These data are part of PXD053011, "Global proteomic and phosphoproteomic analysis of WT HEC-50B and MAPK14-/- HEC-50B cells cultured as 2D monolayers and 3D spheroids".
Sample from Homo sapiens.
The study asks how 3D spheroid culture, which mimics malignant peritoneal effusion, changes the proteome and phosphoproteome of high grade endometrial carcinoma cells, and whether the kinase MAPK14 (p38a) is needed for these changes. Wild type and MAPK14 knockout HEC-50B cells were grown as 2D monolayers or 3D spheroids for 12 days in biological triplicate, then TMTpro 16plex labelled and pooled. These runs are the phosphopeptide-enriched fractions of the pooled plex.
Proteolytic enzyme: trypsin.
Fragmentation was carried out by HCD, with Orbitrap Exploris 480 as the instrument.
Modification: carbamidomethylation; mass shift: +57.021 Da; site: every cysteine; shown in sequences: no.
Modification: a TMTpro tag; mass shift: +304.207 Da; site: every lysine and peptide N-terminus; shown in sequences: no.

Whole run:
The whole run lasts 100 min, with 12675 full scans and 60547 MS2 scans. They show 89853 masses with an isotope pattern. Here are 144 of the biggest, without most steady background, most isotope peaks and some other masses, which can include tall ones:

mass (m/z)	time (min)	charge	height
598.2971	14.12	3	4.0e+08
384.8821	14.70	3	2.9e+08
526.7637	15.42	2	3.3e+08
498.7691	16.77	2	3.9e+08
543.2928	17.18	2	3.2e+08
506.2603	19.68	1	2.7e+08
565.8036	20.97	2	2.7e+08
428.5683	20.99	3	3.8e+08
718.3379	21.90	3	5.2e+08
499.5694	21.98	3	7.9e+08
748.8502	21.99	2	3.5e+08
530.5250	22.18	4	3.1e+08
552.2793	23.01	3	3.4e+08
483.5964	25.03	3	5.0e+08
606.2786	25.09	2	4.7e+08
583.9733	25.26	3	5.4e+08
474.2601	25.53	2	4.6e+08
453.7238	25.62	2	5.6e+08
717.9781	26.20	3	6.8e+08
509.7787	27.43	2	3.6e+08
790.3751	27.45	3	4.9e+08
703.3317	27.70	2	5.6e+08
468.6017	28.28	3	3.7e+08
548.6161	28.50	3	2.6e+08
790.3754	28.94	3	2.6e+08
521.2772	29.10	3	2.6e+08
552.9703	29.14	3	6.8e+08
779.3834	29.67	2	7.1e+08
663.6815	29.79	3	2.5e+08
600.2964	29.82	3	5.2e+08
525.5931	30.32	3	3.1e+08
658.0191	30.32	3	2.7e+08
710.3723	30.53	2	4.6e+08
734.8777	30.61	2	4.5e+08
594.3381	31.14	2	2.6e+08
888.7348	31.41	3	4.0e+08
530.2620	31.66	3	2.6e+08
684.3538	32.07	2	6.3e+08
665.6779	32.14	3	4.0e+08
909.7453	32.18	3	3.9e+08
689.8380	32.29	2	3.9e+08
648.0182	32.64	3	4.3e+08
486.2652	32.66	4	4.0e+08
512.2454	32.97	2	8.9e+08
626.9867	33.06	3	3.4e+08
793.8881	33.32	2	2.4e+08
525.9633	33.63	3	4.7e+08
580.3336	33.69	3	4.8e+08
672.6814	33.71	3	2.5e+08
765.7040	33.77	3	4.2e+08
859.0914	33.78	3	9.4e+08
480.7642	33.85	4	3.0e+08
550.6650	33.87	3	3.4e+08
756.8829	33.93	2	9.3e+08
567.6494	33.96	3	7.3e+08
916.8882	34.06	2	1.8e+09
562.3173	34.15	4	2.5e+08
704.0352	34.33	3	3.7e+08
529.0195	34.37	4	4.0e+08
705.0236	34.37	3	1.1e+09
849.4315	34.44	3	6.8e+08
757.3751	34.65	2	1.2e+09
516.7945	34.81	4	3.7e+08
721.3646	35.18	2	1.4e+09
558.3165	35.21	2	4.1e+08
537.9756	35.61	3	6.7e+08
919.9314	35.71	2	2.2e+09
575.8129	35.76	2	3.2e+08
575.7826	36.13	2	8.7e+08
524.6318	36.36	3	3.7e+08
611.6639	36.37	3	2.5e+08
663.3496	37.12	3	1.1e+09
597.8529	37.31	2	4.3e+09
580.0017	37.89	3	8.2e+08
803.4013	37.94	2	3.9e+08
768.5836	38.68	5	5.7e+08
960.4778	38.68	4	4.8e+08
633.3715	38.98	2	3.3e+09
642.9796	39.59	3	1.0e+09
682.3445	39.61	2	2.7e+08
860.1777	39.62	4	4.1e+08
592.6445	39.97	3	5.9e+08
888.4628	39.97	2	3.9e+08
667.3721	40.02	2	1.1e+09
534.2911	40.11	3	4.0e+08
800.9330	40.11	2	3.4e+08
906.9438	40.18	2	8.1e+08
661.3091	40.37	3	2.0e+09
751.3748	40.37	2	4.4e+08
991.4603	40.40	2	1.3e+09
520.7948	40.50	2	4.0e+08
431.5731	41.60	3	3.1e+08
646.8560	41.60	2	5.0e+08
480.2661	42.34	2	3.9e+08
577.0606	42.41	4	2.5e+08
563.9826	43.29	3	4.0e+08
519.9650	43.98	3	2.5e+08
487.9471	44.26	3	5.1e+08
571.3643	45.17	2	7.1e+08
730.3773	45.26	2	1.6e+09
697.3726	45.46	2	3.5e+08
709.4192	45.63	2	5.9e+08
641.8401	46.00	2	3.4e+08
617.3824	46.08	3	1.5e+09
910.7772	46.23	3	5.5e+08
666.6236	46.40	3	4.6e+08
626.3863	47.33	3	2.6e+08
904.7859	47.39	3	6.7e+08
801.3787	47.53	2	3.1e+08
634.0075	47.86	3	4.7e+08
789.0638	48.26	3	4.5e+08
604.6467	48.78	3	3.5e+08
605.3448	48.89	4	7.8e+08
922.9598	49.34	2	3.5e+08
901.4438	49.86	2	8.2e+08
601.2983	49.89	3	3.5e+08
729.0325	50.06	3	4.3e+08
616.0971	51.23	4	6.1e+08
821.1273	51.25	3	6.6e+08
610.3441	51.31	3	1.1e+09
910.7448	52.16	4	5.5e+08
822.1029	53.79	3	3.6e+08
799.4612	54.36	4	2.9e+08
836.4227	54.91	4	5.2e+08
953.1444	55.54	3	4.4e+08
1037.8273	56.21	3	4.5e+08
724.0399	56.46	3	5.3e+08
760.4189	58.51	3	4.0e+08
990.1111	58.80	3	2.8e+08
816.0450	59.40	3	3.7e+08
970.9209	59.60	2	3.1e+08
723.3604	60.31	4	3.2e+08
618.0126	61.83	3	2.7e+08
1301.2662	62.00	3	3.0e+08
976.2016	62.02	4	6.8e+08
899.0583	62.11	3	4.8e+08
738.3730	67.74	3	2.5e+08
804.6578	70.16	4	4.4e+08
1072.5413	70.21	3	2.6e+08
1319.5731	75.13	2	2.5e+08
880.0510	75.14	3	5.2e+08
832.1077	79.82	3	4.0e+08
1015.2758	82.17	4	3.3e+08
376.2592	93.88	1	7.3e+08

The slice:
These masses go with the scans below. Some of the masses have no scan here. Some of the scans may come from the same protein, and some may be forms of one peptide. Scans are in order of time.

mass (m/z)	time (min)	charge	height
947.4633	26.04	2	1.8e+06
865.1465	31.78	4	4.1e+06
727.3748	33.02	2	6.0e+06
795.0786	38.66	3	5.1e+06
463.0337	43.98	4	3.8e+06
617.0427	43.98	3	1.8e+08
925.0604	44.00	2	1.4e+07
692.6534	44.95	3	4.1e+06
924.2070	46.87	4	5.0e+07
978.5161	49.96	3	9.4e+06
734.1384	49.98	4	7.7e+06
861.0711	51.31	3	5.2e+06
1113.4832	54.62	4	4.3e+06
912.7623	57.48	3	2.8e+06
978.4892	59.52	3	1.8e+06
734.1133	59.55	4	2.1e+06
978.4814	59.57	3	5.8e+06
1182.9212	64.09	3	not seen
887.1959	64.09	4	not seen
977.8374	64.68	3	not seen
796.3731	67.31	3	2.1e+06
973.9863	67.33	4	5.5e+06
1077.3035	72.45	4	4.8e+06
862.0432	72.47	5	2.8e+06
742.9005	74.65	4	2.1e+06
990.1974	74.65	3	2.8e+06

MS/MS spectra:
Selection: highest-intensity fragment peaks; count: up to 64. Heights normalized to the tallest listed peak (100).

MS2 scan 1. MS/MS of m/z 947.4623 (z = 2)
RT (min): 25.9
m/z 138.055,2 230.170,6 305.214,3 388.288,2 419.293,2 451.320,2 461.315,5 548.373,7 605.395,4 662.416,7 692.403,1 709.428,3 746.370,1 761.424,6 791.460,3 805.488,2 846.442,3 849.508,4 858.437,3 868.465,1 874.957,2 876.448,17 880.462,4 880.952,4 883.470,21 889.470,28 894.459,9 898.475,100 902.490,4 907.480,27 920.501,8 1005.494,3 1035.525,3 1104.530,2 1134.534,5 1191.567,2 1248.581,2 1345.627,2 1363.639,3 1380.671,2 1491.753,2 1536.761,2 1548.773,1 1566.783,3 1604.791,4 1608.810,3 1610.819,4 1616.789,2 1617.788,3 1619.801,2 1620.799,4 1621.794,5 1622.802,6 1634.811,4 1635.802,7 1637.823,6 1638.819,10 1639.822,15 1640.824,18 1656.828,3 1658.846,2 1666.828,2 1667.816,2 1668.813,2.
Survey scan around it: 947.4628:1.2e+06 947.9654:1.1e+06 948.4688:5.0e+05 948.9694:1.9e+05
Marked peaks: y1 = 451.320, y2 = 548.373, y3 = 605.395, y4 = 662.416, y5 = 791.460, y6 = 920.501, y7 = 1035.525, b1 = 461.315, b4 = 692.403, y6-H2O = 902.490, b5-H3PO4 = 761.424, b6-H3PO4 = 876.448, b7-H3PO4 = 1005.494, b8-H3PO4 = 1134.534, b9-H3PO4 = 1191.567, b10-H3PO4 = 1248.581, b11-H3PO4 = 1345.627, prec-H3PO4++ = 898.475, cleaved tag = 305.214
Rank 1: RGSSS(ph)DEEGGPK
Chance of being right: 95%
Next best: nothing close
Protein: A-kinase anchor protein 12 (AKAP12, Q02952)

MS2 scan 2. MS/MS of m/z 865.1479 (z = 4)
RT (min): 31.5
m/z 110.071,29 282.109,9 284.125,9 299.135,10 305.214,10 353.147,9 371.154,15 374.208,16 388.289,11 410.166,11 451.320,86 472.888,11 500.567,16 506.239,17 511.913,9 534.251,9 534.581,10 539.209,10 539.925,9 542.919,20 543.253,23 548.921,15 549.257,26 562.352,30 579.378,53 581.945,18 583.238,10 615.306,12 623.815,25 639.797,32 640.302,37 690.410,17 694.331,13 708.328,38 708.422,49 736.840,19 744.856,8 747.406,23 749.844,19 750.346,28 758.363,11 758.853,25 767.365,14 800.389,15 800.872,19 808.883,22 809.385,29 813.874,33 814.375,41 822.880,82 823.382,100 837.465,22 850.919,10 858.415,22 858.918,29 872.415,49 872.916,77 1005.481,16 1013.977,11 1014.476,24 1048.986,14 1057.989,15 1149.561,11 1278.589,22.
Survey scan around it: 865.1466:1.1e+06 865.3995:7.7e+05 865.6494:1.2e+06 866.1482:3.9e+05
Marked peaks: y1 = 451.320, y2 = 579.378, y3 = 708.422, y4 = 837.465, b5 = 747.406, b5++ = 374.208, b10 = 1278.589, b10++ = 639.797, b11++ = 708.328, b12++ = 758.853, b12+++ = 506.239, b13++ = 822.880, b13+++ = 548.921, b14++ = 872.415, b14+++ = 581.945, b17++ = 1013.977, y2-NH3 = 562.352, y3-H2O = 690.410, y8-H3PO4++ = 623.815, y12-H3PO4++ = 808.883, b12-H2O++ = 749.844, b13-H2O++ = 813.874, b13-NH3++ = 814.375, internal PAD = 284.125, internal PADS = 371.154, internal PADSPD = 583.238, imm H = 110.071, cleaved tag = 305.214, b13+++ M+1 = 549.257, b10++ M+1 = 640.302, b12-H2O++ M+1 = 750.346, y12-H3PO4++ M+1 = 809.385, b13++ M+1 = 823.382, b14++ M+1 = 872.916, b17++ M+1 = 1014.476
Rank 1: RGGGDEESGEHTQVPADSPDS(ph)QEEQK
Chance of being right: 55%
Next best: RGGGDEESGEHTQVPADS(ph)PDSQEEQK 45%
The fragments leave the site open.
Protein: A-kinase anchor protein 12 (AKAP12, Q02952)

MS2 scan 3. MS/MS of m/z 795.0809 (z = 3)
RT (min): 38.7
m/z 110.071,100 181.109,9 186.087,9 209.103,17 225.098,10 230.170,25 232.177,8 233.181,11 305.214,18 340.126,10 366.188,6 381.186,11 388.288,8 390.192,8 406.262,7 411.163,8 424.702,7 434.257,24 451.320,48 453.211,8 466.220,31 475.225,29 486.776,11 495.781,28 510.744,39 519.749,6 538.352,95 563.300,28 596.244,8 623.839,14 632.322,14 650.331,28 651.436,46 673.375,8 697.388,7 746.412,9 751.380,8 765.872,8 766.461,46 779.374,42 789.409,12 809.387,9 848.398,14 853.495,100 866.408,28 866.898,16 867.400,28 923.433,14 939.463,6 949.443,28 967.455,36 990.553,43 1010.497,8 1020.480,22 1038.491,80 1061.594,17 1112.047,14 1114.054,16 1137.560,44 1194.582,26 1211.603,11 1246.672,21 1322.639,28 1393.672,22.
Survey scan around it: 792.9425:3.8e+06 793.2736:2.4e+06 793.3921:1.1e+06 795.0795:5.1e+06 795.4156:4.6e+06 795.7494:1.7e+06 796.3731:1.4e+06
Marked peaks: y1 = 451.320, y2 = 538.352, y3 = 651.436, y4 = 766.461, y5 = 853.495, y6 = 990.553, y6++ = 495.781, y7 = 1061.594, y9 = 1246.672, y9++ = 623.839, y10++ = 673.375, b1 = 434.257, b2 = 563.300, b3 = 650.331, b4 = 779.374, b5 = 866.408, b6 = 967.455, b7 = 1038.491, b8 = 1137.560, b9 = 1194.582, b10 = 1322.639, b11 = 1393.672, b12++ = 765.872, b13++ = 809.387, b14++ = 866.898, y6-H2O++ = 486.776, b3-H2O = 632.322, b5-H2O = 848.398, b6-H2O = 949.443, b7-H2O = 1020.480, a1 = 406.262, a4 = 751.380, a6 = 939.463, a7 = 1010.497, prec-NH3+++ = 789.409, internal AH-CO = 181.109, internal GQ = 186.087, internal AH = 209.103, internal HS = 225.098, internal HSD = 340.126, internal AHSD = 411.163, internal HSDI = 453.211, imm H = 110.071, cleaved tag = 305.214, b14++ M+1 = 867.400
Rank 1: EESESTAVGQAHSDISK
Chance of being right: 99%
Next best: nothing close
Protein: A-kinase anchor protein 12 (AKAP12, Q02952)

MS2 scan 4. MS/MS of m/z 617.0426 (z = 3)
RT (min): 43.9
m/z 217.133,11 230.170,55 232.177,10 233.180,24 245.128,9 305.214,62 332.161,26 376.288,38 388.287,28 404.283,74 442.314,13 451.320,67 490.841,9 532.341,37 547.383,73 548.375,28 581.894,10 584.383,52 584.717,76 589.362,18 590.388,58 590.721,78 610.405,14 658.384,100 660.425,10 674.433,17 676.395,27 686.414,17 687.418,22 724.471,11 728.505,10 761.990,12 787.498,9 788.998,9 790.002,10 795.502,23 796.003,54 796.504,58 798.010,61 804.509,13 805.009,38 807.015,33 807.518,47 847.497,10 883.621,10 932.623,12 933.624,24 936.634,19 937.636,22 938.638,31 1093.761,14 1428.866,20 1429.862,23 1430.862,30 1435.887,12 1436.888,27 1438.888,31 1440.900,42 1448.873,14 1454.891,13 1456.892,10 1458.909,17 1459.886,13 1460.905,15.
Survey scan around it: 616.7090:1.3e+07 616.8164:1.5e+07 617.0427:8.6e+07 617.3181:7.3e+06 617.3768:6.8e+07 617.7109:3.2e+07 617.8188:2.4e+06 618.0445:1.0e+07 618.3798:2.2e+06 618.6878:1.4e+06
Marked peaks: y1 = 451.320, y2 = 883.621, y2++ = 442.314, y4 = 1093.761, y4++ = 547.383, b1 = 404.283, b2 = 532.341, b3 = 589.362, y5-H3PO4++ = 581.894, y6-H3PO4++ = 610.405, y7-H3PO4++ = 674.433, b4-H3PO4 = 658.384, a1 = 376.288, prec-H3PO4+++ = 584.383, cleaved tag = 305.214, prec-H3PO4+++ M+1 = 584.717
Rank 1: VQGS(ph)PLKK
Chance of being right: 99%
Next best: nothing close
Protein: A-kinase anchor protein 12 (AKAP12, Q02952)

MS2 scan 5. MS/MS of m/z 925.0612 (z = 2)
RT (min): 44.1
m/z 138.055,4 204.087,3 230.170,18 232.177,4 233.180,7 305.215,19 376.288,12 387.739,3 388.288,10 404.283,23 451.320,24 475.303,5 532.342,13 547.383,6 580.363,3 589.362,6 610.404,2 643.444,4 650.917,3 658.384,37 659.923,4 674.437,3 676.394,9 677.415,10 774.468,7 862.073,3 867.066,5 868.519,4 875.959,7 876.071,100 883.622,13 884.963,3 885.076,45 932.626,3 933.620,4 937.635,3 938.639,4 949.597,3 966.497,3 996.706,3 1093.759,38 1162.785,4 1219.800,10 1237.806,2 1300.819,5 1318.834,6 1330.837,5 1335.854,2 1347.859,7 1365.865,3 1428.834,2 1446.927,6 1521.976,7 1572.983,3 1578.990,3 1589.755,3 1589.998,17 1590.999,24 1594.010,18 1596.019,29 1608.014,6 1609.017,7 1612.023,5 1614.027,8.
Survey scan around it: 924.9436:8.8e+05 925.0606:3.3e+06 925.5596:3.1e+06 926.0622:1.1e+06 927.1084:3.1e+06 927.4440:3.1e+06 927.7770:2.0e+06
The same neutral mass as scan 4, in a different charge state and at about the same time. Recurring here: scan 4's b1, b2, b3, y1, y2, y4 and y4++.
Marked peaks: y1 = 451.320, y2 = 883.622, y3 = 996.706, y4 = 1093.759, y4++ = 547.383, b1 = 404.283, b2 = 532.342, b3 = 589.362, b6 = 966.497, y5-H3PO4 = 1162.785, y6-H3PO4 = 1219.800, y6-H3PO4++ = 610.404, y7-H3PO4 = 1347.859, y7-H3PO4++ = 674.437, b4-H3PO4 = 658.384, b6-H3PO4 = 868.519, b7-H3PO4 = 1300.819, b7-H3PO4++ = 650.917, a1 = 376.288, prec-H3PO4++ = 876.071, internal PLK = 643.444, cleaved tag = 305.215
Rank 1: VQGS(ph)PLKK
Chance of being right: 99%
Next best: nothing close
Protein: A-kinase anchor protein 12 (AKAP12, Q02952)

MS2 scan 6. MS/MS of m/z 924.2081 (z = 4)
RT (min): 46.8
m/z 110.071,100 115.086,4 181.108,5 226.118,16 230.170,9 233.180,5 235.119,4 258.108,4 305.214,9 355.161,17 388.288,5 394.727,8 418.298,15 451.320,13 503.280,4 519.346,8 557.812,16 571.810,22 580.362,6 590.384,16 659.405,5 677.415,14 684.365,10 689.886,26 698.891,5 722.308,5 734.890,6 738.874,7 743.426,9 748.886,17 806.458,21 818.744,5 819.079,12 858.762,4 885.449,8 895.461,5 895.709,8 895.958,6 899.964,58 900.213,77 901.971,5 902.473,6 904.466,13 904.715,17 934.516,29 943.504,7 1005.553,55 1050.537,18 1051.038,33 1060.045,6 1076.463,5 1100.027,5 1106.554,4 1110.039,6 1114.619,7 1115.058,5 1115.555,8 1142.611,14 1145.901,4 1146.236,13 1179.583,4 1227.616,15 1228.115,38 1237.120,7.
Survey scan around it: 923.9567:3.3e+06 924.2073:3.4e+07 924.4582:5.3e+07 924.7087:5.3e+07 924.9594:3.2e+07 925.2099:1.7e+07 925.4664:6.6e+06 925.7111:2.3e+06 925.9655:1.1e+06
Marked peaks: y1 = 451.320, y2 = 580.362, y3 = 743.426, y5 = 943.504, y9++ = 738.874, b1 = 418.298, b2 = 519.346, b3 = 590.384, b4 = 677.415, b5 = 806.458, b6 = 934.516, b7 = 1005.553, b8 = 1142.611, b8++ = 571.810, b10++ = 684.365, b11++ = 748.886, y9-H3PO4++ = 689.886, y13-H3PO4++ = 901.971, y16-H3PO4++ = 1050.537, y17-H3PO4++ = 1115.058, b4-H2O = 659.405, a8 = 1114.619, internal PQ = 226.118, internal HP = 235.119, internal EQ = 258.108, internal PQE = 355.161, imm H = 110.071, cleaved tag = 305.214, y13-H3PO4++ M+1 = 902.473, y16-H3PO4++ M+1 = 1051.038, y17-H3PO4++ M+1 = 1115.555
Rank 1: LTASEQAHPQEPAESAHEPRLS(ph)AEYEK
Chance of being right: 80%
Next best: LTASEQAHPQEPAES(ph)AHEPRLSAEYEK 15%
The fragments leave the site open.
Protein: A-kinase anchor protein 12 (AKAP12, Q02952)

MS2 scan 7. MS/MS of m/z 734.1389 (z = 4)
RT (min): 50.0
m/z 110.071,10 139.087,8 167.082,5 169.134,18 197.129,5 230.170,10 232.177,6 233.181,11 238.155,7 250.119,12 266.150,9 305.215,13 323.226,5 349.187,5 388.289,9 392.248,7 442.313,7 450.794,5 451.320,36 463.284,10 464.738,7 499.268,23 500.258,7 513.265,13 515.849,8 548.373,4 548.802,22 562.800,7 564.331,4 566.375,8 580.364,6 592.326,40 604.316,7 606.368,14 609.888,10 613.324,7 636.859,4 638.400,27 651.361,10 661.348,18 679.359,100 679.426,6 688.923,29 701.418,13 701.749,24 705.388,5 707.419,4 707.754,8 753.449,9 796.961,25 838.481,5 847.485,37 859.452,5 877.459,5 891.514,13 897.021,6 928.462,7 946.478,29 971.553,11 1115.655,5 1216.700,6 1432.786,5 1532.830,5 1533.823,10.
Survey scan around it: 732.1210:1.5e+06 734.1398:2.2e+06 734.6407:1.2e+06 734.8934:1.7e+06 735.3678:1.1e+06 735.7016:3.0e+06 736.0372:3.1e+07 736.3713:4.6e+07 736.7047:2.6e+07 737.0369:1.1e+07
Marked peaks: y1 = 451.320, y2++ = 442.313, y3++ = 515.849, y4++ = 566.375, y5++ = 609.888, y6++ = 638.400, y7++ = 688.923, y8++ = 753.449, y9++ = 796.961, y10++ = 847.485, y11++ = 897.021, b1 = 392.248, b2 = 463.284, b3 = 592.326, b4 = 679.359, b6 = 877.459, y10-H2O++ = 838.481, b4-H2O = 661.348, b6-H2O = 859.452, b7-H3PO4 = 946.478, a3 = 564.331, a4 = 651.361, internal PV-CO = 169.134, internal PV = 197.129, cleaved tag = 305.215
Rank 1: SAESPTS(ph)PVTSETGSTFKK
Chance of being right: 95%
Next best: nothing close
Protein: A-kinase anchor protein 12 (AKAP12, Q02952)

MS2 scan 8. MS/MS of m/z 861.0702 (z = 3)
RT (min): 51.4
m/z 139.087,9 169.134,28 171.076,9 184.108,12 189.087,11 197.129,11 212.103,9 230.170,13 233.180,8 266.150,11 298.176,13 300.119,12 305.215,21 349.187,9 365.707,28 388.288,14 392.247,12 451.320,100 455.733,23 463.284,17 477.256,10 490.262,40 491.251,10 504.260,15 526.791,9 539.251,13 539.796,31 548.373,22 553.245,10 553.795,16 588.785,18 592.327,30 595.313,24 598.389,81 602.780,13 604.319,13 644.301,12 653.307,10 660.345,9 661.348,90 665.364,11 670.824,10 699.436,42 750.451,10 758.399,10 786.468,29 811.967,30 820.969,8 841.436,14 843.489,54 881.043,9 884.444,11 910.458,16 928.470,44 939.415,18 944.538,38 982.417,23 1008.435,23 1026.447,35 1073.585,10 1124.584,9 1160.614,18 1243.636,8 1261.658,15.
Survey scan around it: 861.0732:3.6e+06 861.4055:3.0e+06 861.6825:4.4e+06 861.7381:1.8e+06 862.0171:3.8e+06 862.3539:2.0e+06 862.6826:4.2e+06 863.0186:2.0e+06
Compared with scan 7, this peptide measures about 352.34 Da lighter. Recurring here: that scan's b1, b2, b3 and y1.
Marked peaks: y1 = 451.320, y2 = 598.389, y3 = 699.436, y4 = 786.468, y5 = 843.489, y6 = 944.538, y7 = 1073.585, y8 = 1160.614, y9 = 1261.658, b1 = 392.247, b2 = 463.284, b3 = 592.327, b4-H3PO4 = 661.348, b5-H3PO4 = 758.399, b6-H2O = 939.415, b7-H3PO4 = 1026.447, internal PV-CO = 169.134, internal TS-H2O = 171.076, internal TS = 189.087, internal PV = 197.129, internal PVT = 298.176, cleaved tag = 305.215
Rank 1: SAES(ph)PTS(ph)PVTSETGSTFK
Chance of being right: 70%
Next best: SAES(ph)PT(ph)SPVTSETGSTFK 25%
The fragments leave the site open.
Protein: A-kinase anchor protein 12 (AKAP12, Q02952)

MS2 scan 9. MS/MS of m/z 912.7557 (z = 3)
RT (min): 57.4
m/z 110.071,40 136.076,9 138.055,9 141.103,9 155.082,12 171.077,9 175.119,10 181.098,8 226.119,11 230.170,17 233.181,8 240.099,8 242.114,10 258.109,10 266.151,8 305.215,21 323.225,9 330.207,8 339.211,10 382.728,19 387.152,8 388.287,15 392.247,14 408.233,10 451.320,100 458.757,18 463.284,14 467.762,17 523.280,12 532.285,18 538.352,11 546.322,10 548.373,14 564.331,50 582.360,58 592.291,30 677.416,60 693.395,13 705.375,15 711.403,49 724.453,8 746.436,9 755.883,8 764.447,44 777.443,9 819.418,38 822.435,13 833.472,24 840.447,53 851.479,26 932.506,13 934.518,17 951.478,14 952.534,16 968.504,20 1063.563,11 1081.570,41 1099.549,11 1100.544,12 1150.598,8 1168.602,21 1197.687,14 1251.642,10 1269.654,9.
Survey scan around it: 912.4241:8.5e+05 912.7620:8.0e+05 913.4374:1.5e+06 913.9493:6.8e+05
Marked peaks: y1 = 451.320, y2 = 582.360, y3 = 711.403, y4 = 840.447, y5 = 968.504, y6 = 1099.549, b1 = 392.247, b2 = 463.284, b3 = 564.331, b4 = 677.416, b5 = 764.447, b6 = 851.479, b7 = 952.534, b8 = 1081.570, b9 = 1168.602, b10 = 1269.654, y3-H2O = 693.395, y4-H2O = 822.435, y5-NH3 = 951.478, b3-H2O = 546.322, b5-H2O = 746.436, b6-H2O = 833.472, b7-H2O = 934.518, b8-H2O = 1063.563, b9-H2O = 1150.598, b10-H2O = 1251.642, internal QE-H2O = 240.099, internal QE = 258.109, internal QEE = 387.152, cleaved tag = 305.215, y6 M+1 = 1100.544
Rank 1: SATLSSTESTAS(ph)EMQEEMK selected as M+1
Chance of being right: 85%
Next best: anything else 15%
Protein: A-kinase anchor protein 12 (AKAP12, Q02952)

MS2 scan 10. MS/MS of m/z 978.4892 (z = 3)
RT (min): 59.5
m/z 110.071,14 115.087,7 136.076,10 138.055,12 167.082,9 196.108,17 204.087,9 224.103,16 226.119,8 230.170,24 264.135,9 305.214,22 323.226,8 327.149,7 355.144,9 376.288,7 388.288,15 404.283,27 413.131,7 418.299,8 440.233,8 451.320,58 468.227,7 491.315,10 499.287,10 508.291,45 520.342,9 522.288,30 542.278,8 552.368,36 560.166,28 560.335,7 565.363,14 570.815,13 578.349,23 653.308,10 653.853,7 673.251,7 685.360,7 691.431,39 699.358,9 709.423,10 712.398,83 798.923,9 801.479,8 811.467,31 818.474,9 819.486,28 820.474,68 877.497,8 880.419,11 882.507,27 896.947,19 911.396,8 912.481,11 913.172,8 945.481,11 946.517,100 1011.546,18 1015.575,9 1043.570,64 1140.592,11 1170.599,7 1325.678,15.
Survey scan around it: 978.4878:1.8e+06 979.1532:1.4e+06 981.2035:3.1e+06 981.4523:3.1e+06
Marked peaks: y1 = 451.320, y2 = 552.368, y3 = 712.398, y4 = 811.467, y5 = 882.507, y6 = 1011.546, y7 = 1140.592, y9 = 1325.678, y13++ = 896.947, y14++ = 945.481, b1 = 404.283, b2 = 491.315, b3 = 578.349, b4 = 691.431, b5 = 820.474, b6 = 877.497, b3-H2O = 560.335, b7-H3PO4 = 946.517, b8-H3PO4 = 1043.570, a1 = 376.288, internal PPC = 355.144, internal PPCL = 468.227, internal PPCLGQ = 653.308, cleaved tag = 305.214
Rank 1: VSSLEGS(ph)PPPCLGQEEAVCTK
Chance of being right: 90%
Next best: nothing close
Protein: A-kinase anchor protein 12 (AKAP12, Q02952)

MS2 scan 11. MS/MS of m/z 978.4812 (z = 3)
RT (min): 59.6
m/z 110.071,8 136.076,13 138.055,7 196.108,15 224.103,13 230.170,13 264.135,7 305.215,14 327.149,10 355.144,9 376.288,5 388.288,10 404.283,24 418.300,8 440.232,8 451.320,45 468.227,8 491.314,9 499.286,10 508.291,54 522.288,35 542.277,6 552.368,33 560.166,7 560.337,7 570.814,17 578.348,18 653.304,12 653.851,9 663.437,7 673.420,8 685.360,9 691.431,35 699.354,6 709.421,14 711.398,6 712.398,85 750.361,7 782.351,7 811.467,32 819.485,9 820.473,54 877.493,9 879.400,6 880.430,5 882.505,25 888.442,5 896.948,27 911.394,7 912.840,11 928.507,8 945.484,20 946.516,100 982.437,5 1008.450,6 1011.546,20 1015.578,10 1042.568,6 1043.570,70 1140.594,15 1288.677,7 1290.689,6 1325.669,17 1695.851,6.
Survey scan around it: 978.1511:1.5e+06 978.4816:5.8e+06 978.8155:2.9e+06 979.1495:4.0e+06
The same precursor as scan 10 and at about the same time. The peaks in common include that scan's y3, y4, y5, y6, y7, y9, y13++ and y14++.
Marked peaks: y1 = 451.320, y2 = 552.368, y3 = 712.398, y4 = 811.467, y5 = 882.505, y6 = 1011.546, y7 = 1140.594, y9 = 1325.669, y12 = 1695.851, y13++ = 896.948, y14++ = 945.484, b1 = 404.283, b2 = 491.314, b3 = 578.348, b4 = 691.431, b5 = 820.473, b6 = 877.493, y13-NH3++ = 888.442, b3-H2O = 560.337, b4-H2O = 673.420, b7-H3PO4 = 946.516, b8-H3PO4 = 1043.570, a1 = 376.288, a4 = 663.437, internal PPC = 355.144, internal PPCL = 468.227, internal PPCLGQ = 653.304, cleaved tag = 305.215
Rank 1: VSSLEGS(ph)PPPCLGQEEAVCTK
Chance of being right: 99%
Next best: nothing close
Protein: A-kinase anchor protein 12 (AKAP12, Q02952)

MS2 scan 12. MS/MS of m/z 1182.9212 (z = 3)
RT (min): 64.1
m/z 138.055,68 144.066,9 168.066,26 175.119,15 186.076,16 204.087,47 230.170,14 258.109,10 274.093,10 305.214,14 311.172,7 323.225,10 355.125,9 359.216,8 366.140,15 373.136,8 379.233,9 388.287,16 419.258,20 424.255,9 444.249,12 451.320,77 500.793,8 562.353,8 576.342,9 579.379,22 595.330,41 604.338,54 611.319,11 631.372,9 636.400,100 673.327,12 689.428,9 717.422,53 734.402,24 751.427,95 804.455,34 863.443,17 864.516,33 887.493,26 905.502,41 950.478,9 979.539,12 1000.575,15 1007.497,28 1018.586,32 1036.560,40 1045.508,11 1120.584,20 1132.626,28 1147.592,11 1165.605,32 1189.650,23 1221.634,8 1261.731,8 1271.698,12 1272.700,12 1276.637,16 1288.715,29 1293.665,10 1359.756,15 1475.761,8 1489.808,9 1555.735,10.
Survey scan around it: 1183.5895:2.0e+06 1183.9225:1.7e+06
Marked peaks: y1 = 451.320, y2 = 579.379, y3 = 636.400, y4 = 751.427, y5 = 864.516, y6 = 979.539, y7 = 1036.560, y8 = 1165.605, y9 = 1293.665, b1 = 419.258, b3 = 604.338, b4 = 717.422, b5 = 804.455, b6 = 905.502, b7 = 1018.586, b8 = 1132.626, b9 = 1189.650, b10 = 1288.715, b11 = 1359.756, y2-NH3 = 562.353, y4-NH3 = 734.402, y8-H2O = 1147.592, y9-NH3 = 1276.637, y11-H3PO4 = 1475.761, y11-H2O = 1555.735, y16-H3PO4++ = 1045.508, b6-H2O = 887.493, b7-H2O = 1000.575, b10-NH3 = 1271.698, a3 = 576.342, a4 = 689.428, internal EQ = 258.109, internal EQD-H2O = 355.125, internal EQD = 373.136, cleaved tag = 305.214, b10-NH3 M+1 = 1272.700
Rank 1: NGQLSTINGVAEQDELS(ph)LQEGDLN(deam)GQK
Chance of being right: 90%
Next best: nothing close
Protein: A-kinase anchor protein 12 (AKAP12, Q02952)

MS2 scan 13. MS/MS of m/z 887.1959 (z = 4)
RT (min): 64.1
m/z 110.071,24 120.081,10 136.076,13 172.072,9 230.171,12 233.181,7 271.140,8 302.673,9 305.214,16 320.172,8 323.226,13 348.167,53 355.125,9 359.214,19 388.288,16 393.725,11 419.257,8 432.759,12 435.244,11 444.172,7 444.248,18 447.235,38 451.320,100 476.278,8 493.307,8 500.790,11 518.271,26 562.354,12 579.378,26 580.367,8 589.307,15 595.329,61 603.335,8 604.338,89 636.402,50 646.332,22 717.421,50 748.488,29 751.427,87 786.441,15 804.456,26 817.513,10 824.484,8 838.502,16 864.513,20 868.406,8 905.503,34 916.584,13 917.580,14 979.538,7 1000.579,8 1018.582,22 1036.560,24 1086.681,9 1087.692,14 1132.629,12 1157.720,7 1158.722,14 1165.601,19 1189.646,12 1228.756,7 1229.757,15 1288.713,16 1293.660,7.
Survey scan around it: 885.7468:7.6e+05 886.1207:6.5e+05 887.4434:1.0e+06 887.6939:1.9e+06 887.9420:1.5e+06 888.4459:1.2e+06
Relative to scan 12, the neutral mass is about 0.99 Da lighter. Shared peaks include that scan's b6, b7, b8, b9, b10, y1, y2 and y3.
Marked peaks: y1 = 451.320, y2 = 579.378, y3 = 636.402, b1 = 419.257, b2 = 476.278, b3 = 604.338, b4 = 717.421, b5 = 804.456, b6 = 905.503, b7 = 1018.582, b8 = 1132.629, b9 = 1189.646, b10 = 1288.713, y2-NH3 = 562.354, b5-H2O = 786.441, b7-H2O = 1000.579, internal NGV = 271.140, internal AEQD = 444.172, cleaved tag = 305.214
Rank 1: NGQLSTINGVAEQDELS(ph)LQEGDLNGQK
Chance of being right: 99%
Next best: nothing close
Protein: A-kinase anchor protein 12 (AKAP12, Q02952)

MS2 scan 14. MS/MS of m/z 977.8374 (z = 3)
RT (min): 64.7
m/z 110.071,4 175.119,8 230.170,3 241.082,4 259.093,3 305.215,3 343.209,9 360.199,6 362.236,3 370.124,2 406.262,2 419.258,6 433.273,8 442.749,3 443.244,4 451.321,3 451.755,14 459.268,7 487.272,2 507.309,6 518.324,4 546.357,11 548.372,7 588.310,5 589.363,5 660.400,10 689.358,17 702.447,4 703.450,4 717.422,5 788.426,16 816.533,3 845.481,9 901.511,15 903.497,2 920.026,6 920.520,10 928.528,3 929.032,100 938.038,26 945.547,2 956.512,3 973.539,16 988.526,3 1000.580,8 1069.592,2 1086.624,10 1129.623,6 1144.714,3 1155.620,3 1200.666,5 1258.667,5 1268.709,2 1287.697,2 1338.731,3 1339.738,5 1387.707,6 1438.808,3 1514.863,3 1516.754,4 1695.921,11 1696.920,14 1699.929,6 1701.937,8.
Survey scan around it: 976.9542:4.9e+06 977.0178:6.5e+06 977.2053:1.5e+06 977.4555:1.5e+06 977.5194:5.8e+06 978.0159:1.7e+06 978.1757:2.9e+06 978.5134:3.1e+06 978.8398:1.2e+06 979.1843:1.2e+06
Marked peaks: y1 = 175.119, y3 = 360.199, y4 = 459.268, y5 = 588.310, y6 = 689.358, y7 = 788.426, y8 = 901.511, y9 = 1000.580, y10 = 1129.623, y11 = 1258.667, y12 = 1387.707, y13 = 1516.754, b1 = 362.236, b2 = 433.273, b3 = 546.357, b4 = 660.400, b5 = 717.422, b6 = 845.481, b8 = 973.539, b9 = 1086.624, b10 = 1200.666, b11 = 1287.697, y8-NH3++ = 442.749, b8-NH3 = 956.512, b9-NH3 = 1069.592, a8 = 945.547, cleaved tag = 305.215
Rank 1: GALNGQGALNSQEEEEVIVTEVGQR
Chance of being right: 99%
Next best: nothing close
Protein: A-kinase anchor protein 12 (AKAP12, Q02952)

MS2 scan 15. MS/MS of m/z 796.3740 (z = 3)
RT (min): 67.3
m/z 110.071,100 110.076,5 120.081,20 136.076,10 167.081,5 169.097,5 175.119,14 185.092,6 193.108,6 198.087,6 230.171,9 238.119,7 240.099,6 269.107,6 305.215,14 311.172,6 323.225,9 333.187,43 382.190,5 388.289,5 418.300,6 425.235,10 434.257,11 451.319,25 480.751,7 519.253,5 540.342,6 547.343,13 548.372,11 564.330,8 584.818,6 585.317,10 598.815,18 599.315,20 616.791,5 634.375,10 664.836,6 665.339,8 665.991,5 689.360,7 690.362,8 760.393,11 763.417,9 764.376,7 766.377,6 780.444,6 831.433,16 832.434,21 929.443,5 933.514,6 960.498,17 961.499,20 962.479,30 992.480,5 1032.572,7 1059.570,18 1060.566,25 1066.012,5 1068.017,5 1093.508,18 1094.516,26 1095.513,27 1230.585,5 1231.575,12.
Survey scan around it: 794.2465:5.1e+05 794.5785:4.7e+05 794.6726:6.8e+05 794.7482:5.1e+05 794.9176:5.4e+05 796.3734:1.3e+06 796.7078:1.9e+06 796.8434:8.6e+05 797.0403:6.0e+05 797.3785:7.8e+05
Marked peaks: y1 = 175.119, y3 = 333.187, y5 = 519.253, y7 = 689.360, y8 = 760.393, y9 = 831.433, y10 = 962.479, y11 = 1093.508, y12 = 1230.585, b1 = 434.257, b2 = 547.343, b3 = 634.375, b4 = 763.417, b5-H3PO4 = 832.434, b6-H3PO4 = 960.498, b7-H3PO4 = 1059.570, b8-H3PO4++ = 598.815, internal HM = 269.107, imm H = 110.071, cleaved tag = 305.215, b8-H3PO4++ M+1 = 599.315, b6-H3PO4 M+1 = 961.499
Rank 1: ELSES(ph)QVHMMAAAVADGTR
Chance of being right: 99%
Next best: nothing close
Protein: A-kinase anchor protein 12 (AKAP12, Q02952)

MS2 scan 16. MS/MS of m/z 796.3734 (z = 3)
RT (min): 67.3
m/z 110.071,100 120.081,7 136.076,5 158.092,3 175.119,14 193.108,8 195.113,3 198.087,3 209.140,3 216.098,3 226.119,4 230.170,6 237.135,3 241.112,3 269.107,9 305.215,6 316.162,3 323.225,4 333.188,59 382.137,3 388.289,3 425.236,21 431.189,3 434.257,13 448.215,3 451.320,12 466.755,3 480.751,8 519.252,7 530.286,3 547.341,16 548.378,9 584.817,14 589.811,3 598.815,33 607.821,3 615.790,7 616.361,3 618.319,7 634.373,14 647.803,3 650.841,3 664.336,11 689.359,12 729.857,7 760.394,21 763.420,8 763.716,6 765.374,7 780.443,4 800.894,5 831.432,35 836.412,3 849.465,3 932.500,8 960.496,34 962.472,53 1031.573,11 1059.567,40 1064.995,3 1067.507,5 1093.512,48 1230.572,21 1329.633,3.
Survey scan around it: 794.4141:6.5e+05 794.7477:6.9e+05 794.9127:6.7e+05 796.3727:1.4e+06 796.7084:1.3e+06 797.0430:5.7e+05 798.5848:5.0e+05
Same precursor as scan 15 and at about the same time. Recurring here: scan 15's y3, y5, y7, y8, y9, y10, y11 and y12.
Marked peaks: y1 = 175.119, y3 = 333.188, y4 = 448.215, y5 = 519.252, y6 = 618.319, y7 = 689.359, y8 = 760.394, y9 = 831.432, y10 = 962.472, y11 = 1093.512, y12 = 1230.572, y12++ = 615.790, y13 = 1329.633, b1 = 434.257, b2 = 547.341, b3 = 634.373, b4 = 763.420, b8++ = 647.803, y1-NH3 = 158.092, y3-NH3 = 316.162, y4-NH3 = 431.189, y4-NH3++ = 216.098, b3-H2O = 616.361, b6-H3PO4 = 960.496, b7-H3PO4 = 1059.567, b8-H3PO4++ = 598.815, b9-H3PO4++ = 664.336, b10-H3PO4++ = 729.857, b11-H3PO4++ = 765.374, b12-H3PO4++ = 800.894, b13-H3PO4++ = 836.412, prec-H3PO4+++ = 763.716, internal VH-CO = 209.140, internal VH = 237.135, internal HM-CO = 241.112, internal HM = 269.107, imm H = 110.071, cleaved tag = 305.215
Rank 1: ELSES(ph)QVHMMAAAVADGTR
Chance of being right: 99%
Next best: nothing close
Protein: A-kinase anchor protein 12 (AKAP12, Q02952)

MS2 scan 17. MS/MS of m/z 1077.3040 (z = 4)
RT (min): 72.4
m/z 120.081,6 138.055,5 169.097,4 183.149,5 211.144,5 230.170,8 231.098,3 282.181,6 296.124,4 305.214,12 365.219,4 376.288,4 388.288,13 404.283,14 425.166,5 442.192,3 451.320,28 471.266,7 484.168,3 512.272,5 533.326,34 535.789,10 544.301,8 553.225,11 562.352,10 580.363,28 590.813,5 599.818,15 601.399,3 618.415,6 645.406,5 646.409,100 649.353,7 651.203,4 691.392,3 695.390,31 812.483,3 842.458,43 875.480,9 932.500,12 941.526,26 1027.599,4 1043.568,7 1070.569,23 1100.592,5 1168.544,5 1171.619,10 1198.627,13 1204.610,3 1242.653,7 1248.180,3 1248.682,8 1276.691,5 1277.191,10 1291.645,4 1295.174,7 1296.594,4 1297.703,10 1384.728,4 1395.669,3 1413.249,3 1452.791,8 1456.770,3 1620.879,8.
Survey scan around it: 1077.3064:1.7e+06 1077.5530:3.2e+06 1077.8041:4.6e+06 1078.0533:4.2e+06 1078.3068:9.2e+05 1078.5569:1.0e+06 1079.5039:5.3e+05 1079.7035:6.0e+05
Marked peaks: y1 = 451.320, y2 = 580.363, y3 = 695.390, y4 = 842.458, y5 = 941.526, y5++ = 471.266, y6 = 1070.569, y6++ = 535.789, y7 = 1171.619, y8 = 1242.653, y10 = 1452.791, y12 = 1620.879, y17++ = 1248.180, y18++ = 1276.691, b1 = 404.283, b2 = 533.326, b3 = 646.409, b7 = 1168.544, b8 = 1296.594, b9 = 1395.669, y2-H2O = 562.352, b5-H3PO4 = 812.483, b8-H3PO4 = 1198.627, b9-H3PO4 = 1297.703, b10-H3PO4 = 1384.728, a1 = 376.288, a3 = 618.415, internal PA = 169.097, internal LP-CO = 183.149, internal LP = 211.144, internal TE = 231.098, internal APL = 282.181, internal PLATE = 512.272, internal KPA = 601.399, internal PS(ph)EEQ = 651.203, internal EEK = 691.392, internal PSEEK = 875.480, imm F = 120.081, cleaved tag = 305.214, y17++ M+1 = 1248.682, y18++ M+1 = 1277.191
Rank 1: VELPS(ph)EEQVSGSQGPSEEKPAPLATEVFDEK
Chance of being right: 99%
Next best: nothing close
Protein: A-kinase anchor protein 12 (AKAP12, Q02952)

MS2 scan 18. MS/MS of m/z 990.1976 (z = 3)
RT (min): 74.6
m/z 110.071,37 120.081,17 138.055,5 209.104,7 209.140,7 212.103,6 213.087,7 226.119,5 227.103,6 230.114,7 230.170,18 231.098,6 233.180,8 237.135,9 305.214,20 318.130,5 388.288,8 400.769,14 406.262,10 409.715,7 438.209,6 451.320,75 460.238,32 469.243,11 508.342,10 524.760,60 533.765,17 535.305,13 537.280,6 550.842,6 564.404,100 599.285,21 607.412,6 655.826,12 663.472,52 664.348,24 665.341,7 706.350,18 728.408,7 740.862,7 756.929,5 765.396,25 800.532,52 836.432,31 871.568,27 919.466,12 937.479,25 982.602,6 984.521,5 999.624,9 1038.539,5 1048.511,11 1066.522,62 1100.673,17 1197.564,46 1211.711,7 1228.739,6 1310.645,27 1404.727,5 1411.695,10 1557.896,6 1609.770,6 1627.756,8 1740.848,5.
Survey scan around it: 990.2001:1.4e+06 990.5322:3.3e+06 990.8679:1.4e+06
Marked peaks: y1 = 451.320, y2 = 564.404, y3 = 663.472, y4 = 800.532, y4++ = 400.769, y5 = 871.568, y6 = 999.624, y7 = 1100.673, y7++ = 550.842, y8 = 1228.739, y11 = 1557.896, b1 = 406.262, b2 = 535.305, b3 = 664.348, b4 = 765.396, b5 = 836.432, b6 = 937.479, b7 = 1066.522, b8 = 1197.564, b9 = 1310.645, b10 = 1411.695, b12 = 1627.756, b13 = 1740.848, y6-NH3 = 982.602, y8-NH3 = 1211.711, b6-H2O = 919.466, b7-H2O = 1048.511, b12-H2O = 1609.770, prec-NH3+++ = 984.521, internal AH = 209.104, internal HV-CO = 209.140, internal QT-H2O = 212.103, internal ET-H2O = 213.087, internal QT = 230.114, internal ET = 231.098, internal HV = 237.135, internal TSE = 318.130, internal TQAH = 438.209, imm H = 110.071, cleaved tag = 305.214
Rank 1: TEETATEMLTSELQTQAHVIK
Chance of being right: 99%
Next best: nothing close
Protein: A-kinase anchor protein 12 (AKAP12, Q02952)

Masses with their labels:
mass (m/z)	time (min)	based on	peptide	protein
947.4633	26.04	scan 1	RGSSS(ph)DEEGGPK	AKAP12
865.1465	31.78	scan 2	RGGGDEESGEHTQVPADSPDS(ph)QEEQK (site uncertain)	AKAP12
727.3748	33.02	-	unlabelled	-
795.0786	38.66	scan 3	EESESTAVGQAHSDISK	AKAP12
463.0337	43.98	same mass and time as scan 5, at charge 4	VQGS(ph)PLKK	AKAP12
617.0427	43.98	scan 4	VQGS(ph)PLKK	AKAP12
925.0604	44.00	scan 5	VQGS(ph)PLKK	AKAP12
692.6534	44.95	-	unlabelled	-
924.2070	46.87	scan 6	LTASEQAHPQEPAESAHEPRLS(ph)AEYEK (site uncertain)	AKAP12
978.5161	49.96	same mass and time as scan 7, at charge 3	SAESPTS(ph)PVTSETGSTFKK	AKAP12
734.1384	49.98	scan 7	SAESPTS(ph)PVTSETGSTFKK	AKAP12
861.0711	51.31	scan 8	SAES(ph)PTS(ph)PVTSETGSTFK (site uncertain)	AKAP12
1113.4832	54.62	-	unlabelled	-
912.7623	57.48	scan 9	SATLSSTESTAS(ph)EMQEEMK selected as M+1	AKAP12
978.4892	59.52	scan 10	VSSLEGS(ph)PPPCLGQEEAVCTK	AKAP12
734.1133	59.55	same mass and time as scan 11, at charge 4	VSSLEGS(ph)PPPCLGQEEAVCTK	AKAP12
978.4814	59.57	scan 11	VSSLEGS(ph)PPPCLGQEEAVCTK	AKAP12
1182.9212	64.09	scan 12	NGQLSTINGVAEQDELS(ph)LQEGDLN(deam)GQK	AKAP12
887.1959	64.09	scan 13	NGQLSTINGVAEQDELS(ph)LQEGDLNGQK	AKAP12
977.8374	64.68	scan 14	GALNGQGALNSQEEEEVIVTEVGQR	AKAP12
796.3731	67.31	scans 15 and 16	ELSES(ph)QVHMMAAAVADGTR	AKAP12
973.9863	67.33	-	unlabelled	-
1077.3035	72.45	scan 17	VELPS(ph)EEQVSGSQGPSEEKPAPLATEVFDEK	AKAP12
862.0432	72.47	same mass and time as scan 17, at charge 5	VELPS(ph)EEQVSGSQGPSEEKPAPLATEVFDEK	AKAP12
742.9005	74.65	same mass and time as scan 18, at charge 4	TEETATEMLTSELQTQAHVIK	AKAP12
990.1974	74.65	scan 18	TEETATEMLTSELQTQAHVIK	AKAP12

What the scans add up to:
- Scans 1, 2, 3, 4, 5, 6, 7, 8, 9, 10, 11, 12, 13, 14, 15, 16, 17 and 18: 14 peptides of A-kinase anchor protein 12 (AKAP12, Q02952). These scans cover residues 59-110, 280-298, 350-407, 511-518, 537-562, 640-658, 694-705, 883-901, 1389-1409, 1564-1584 and 1616-1632 of its 1782 residues.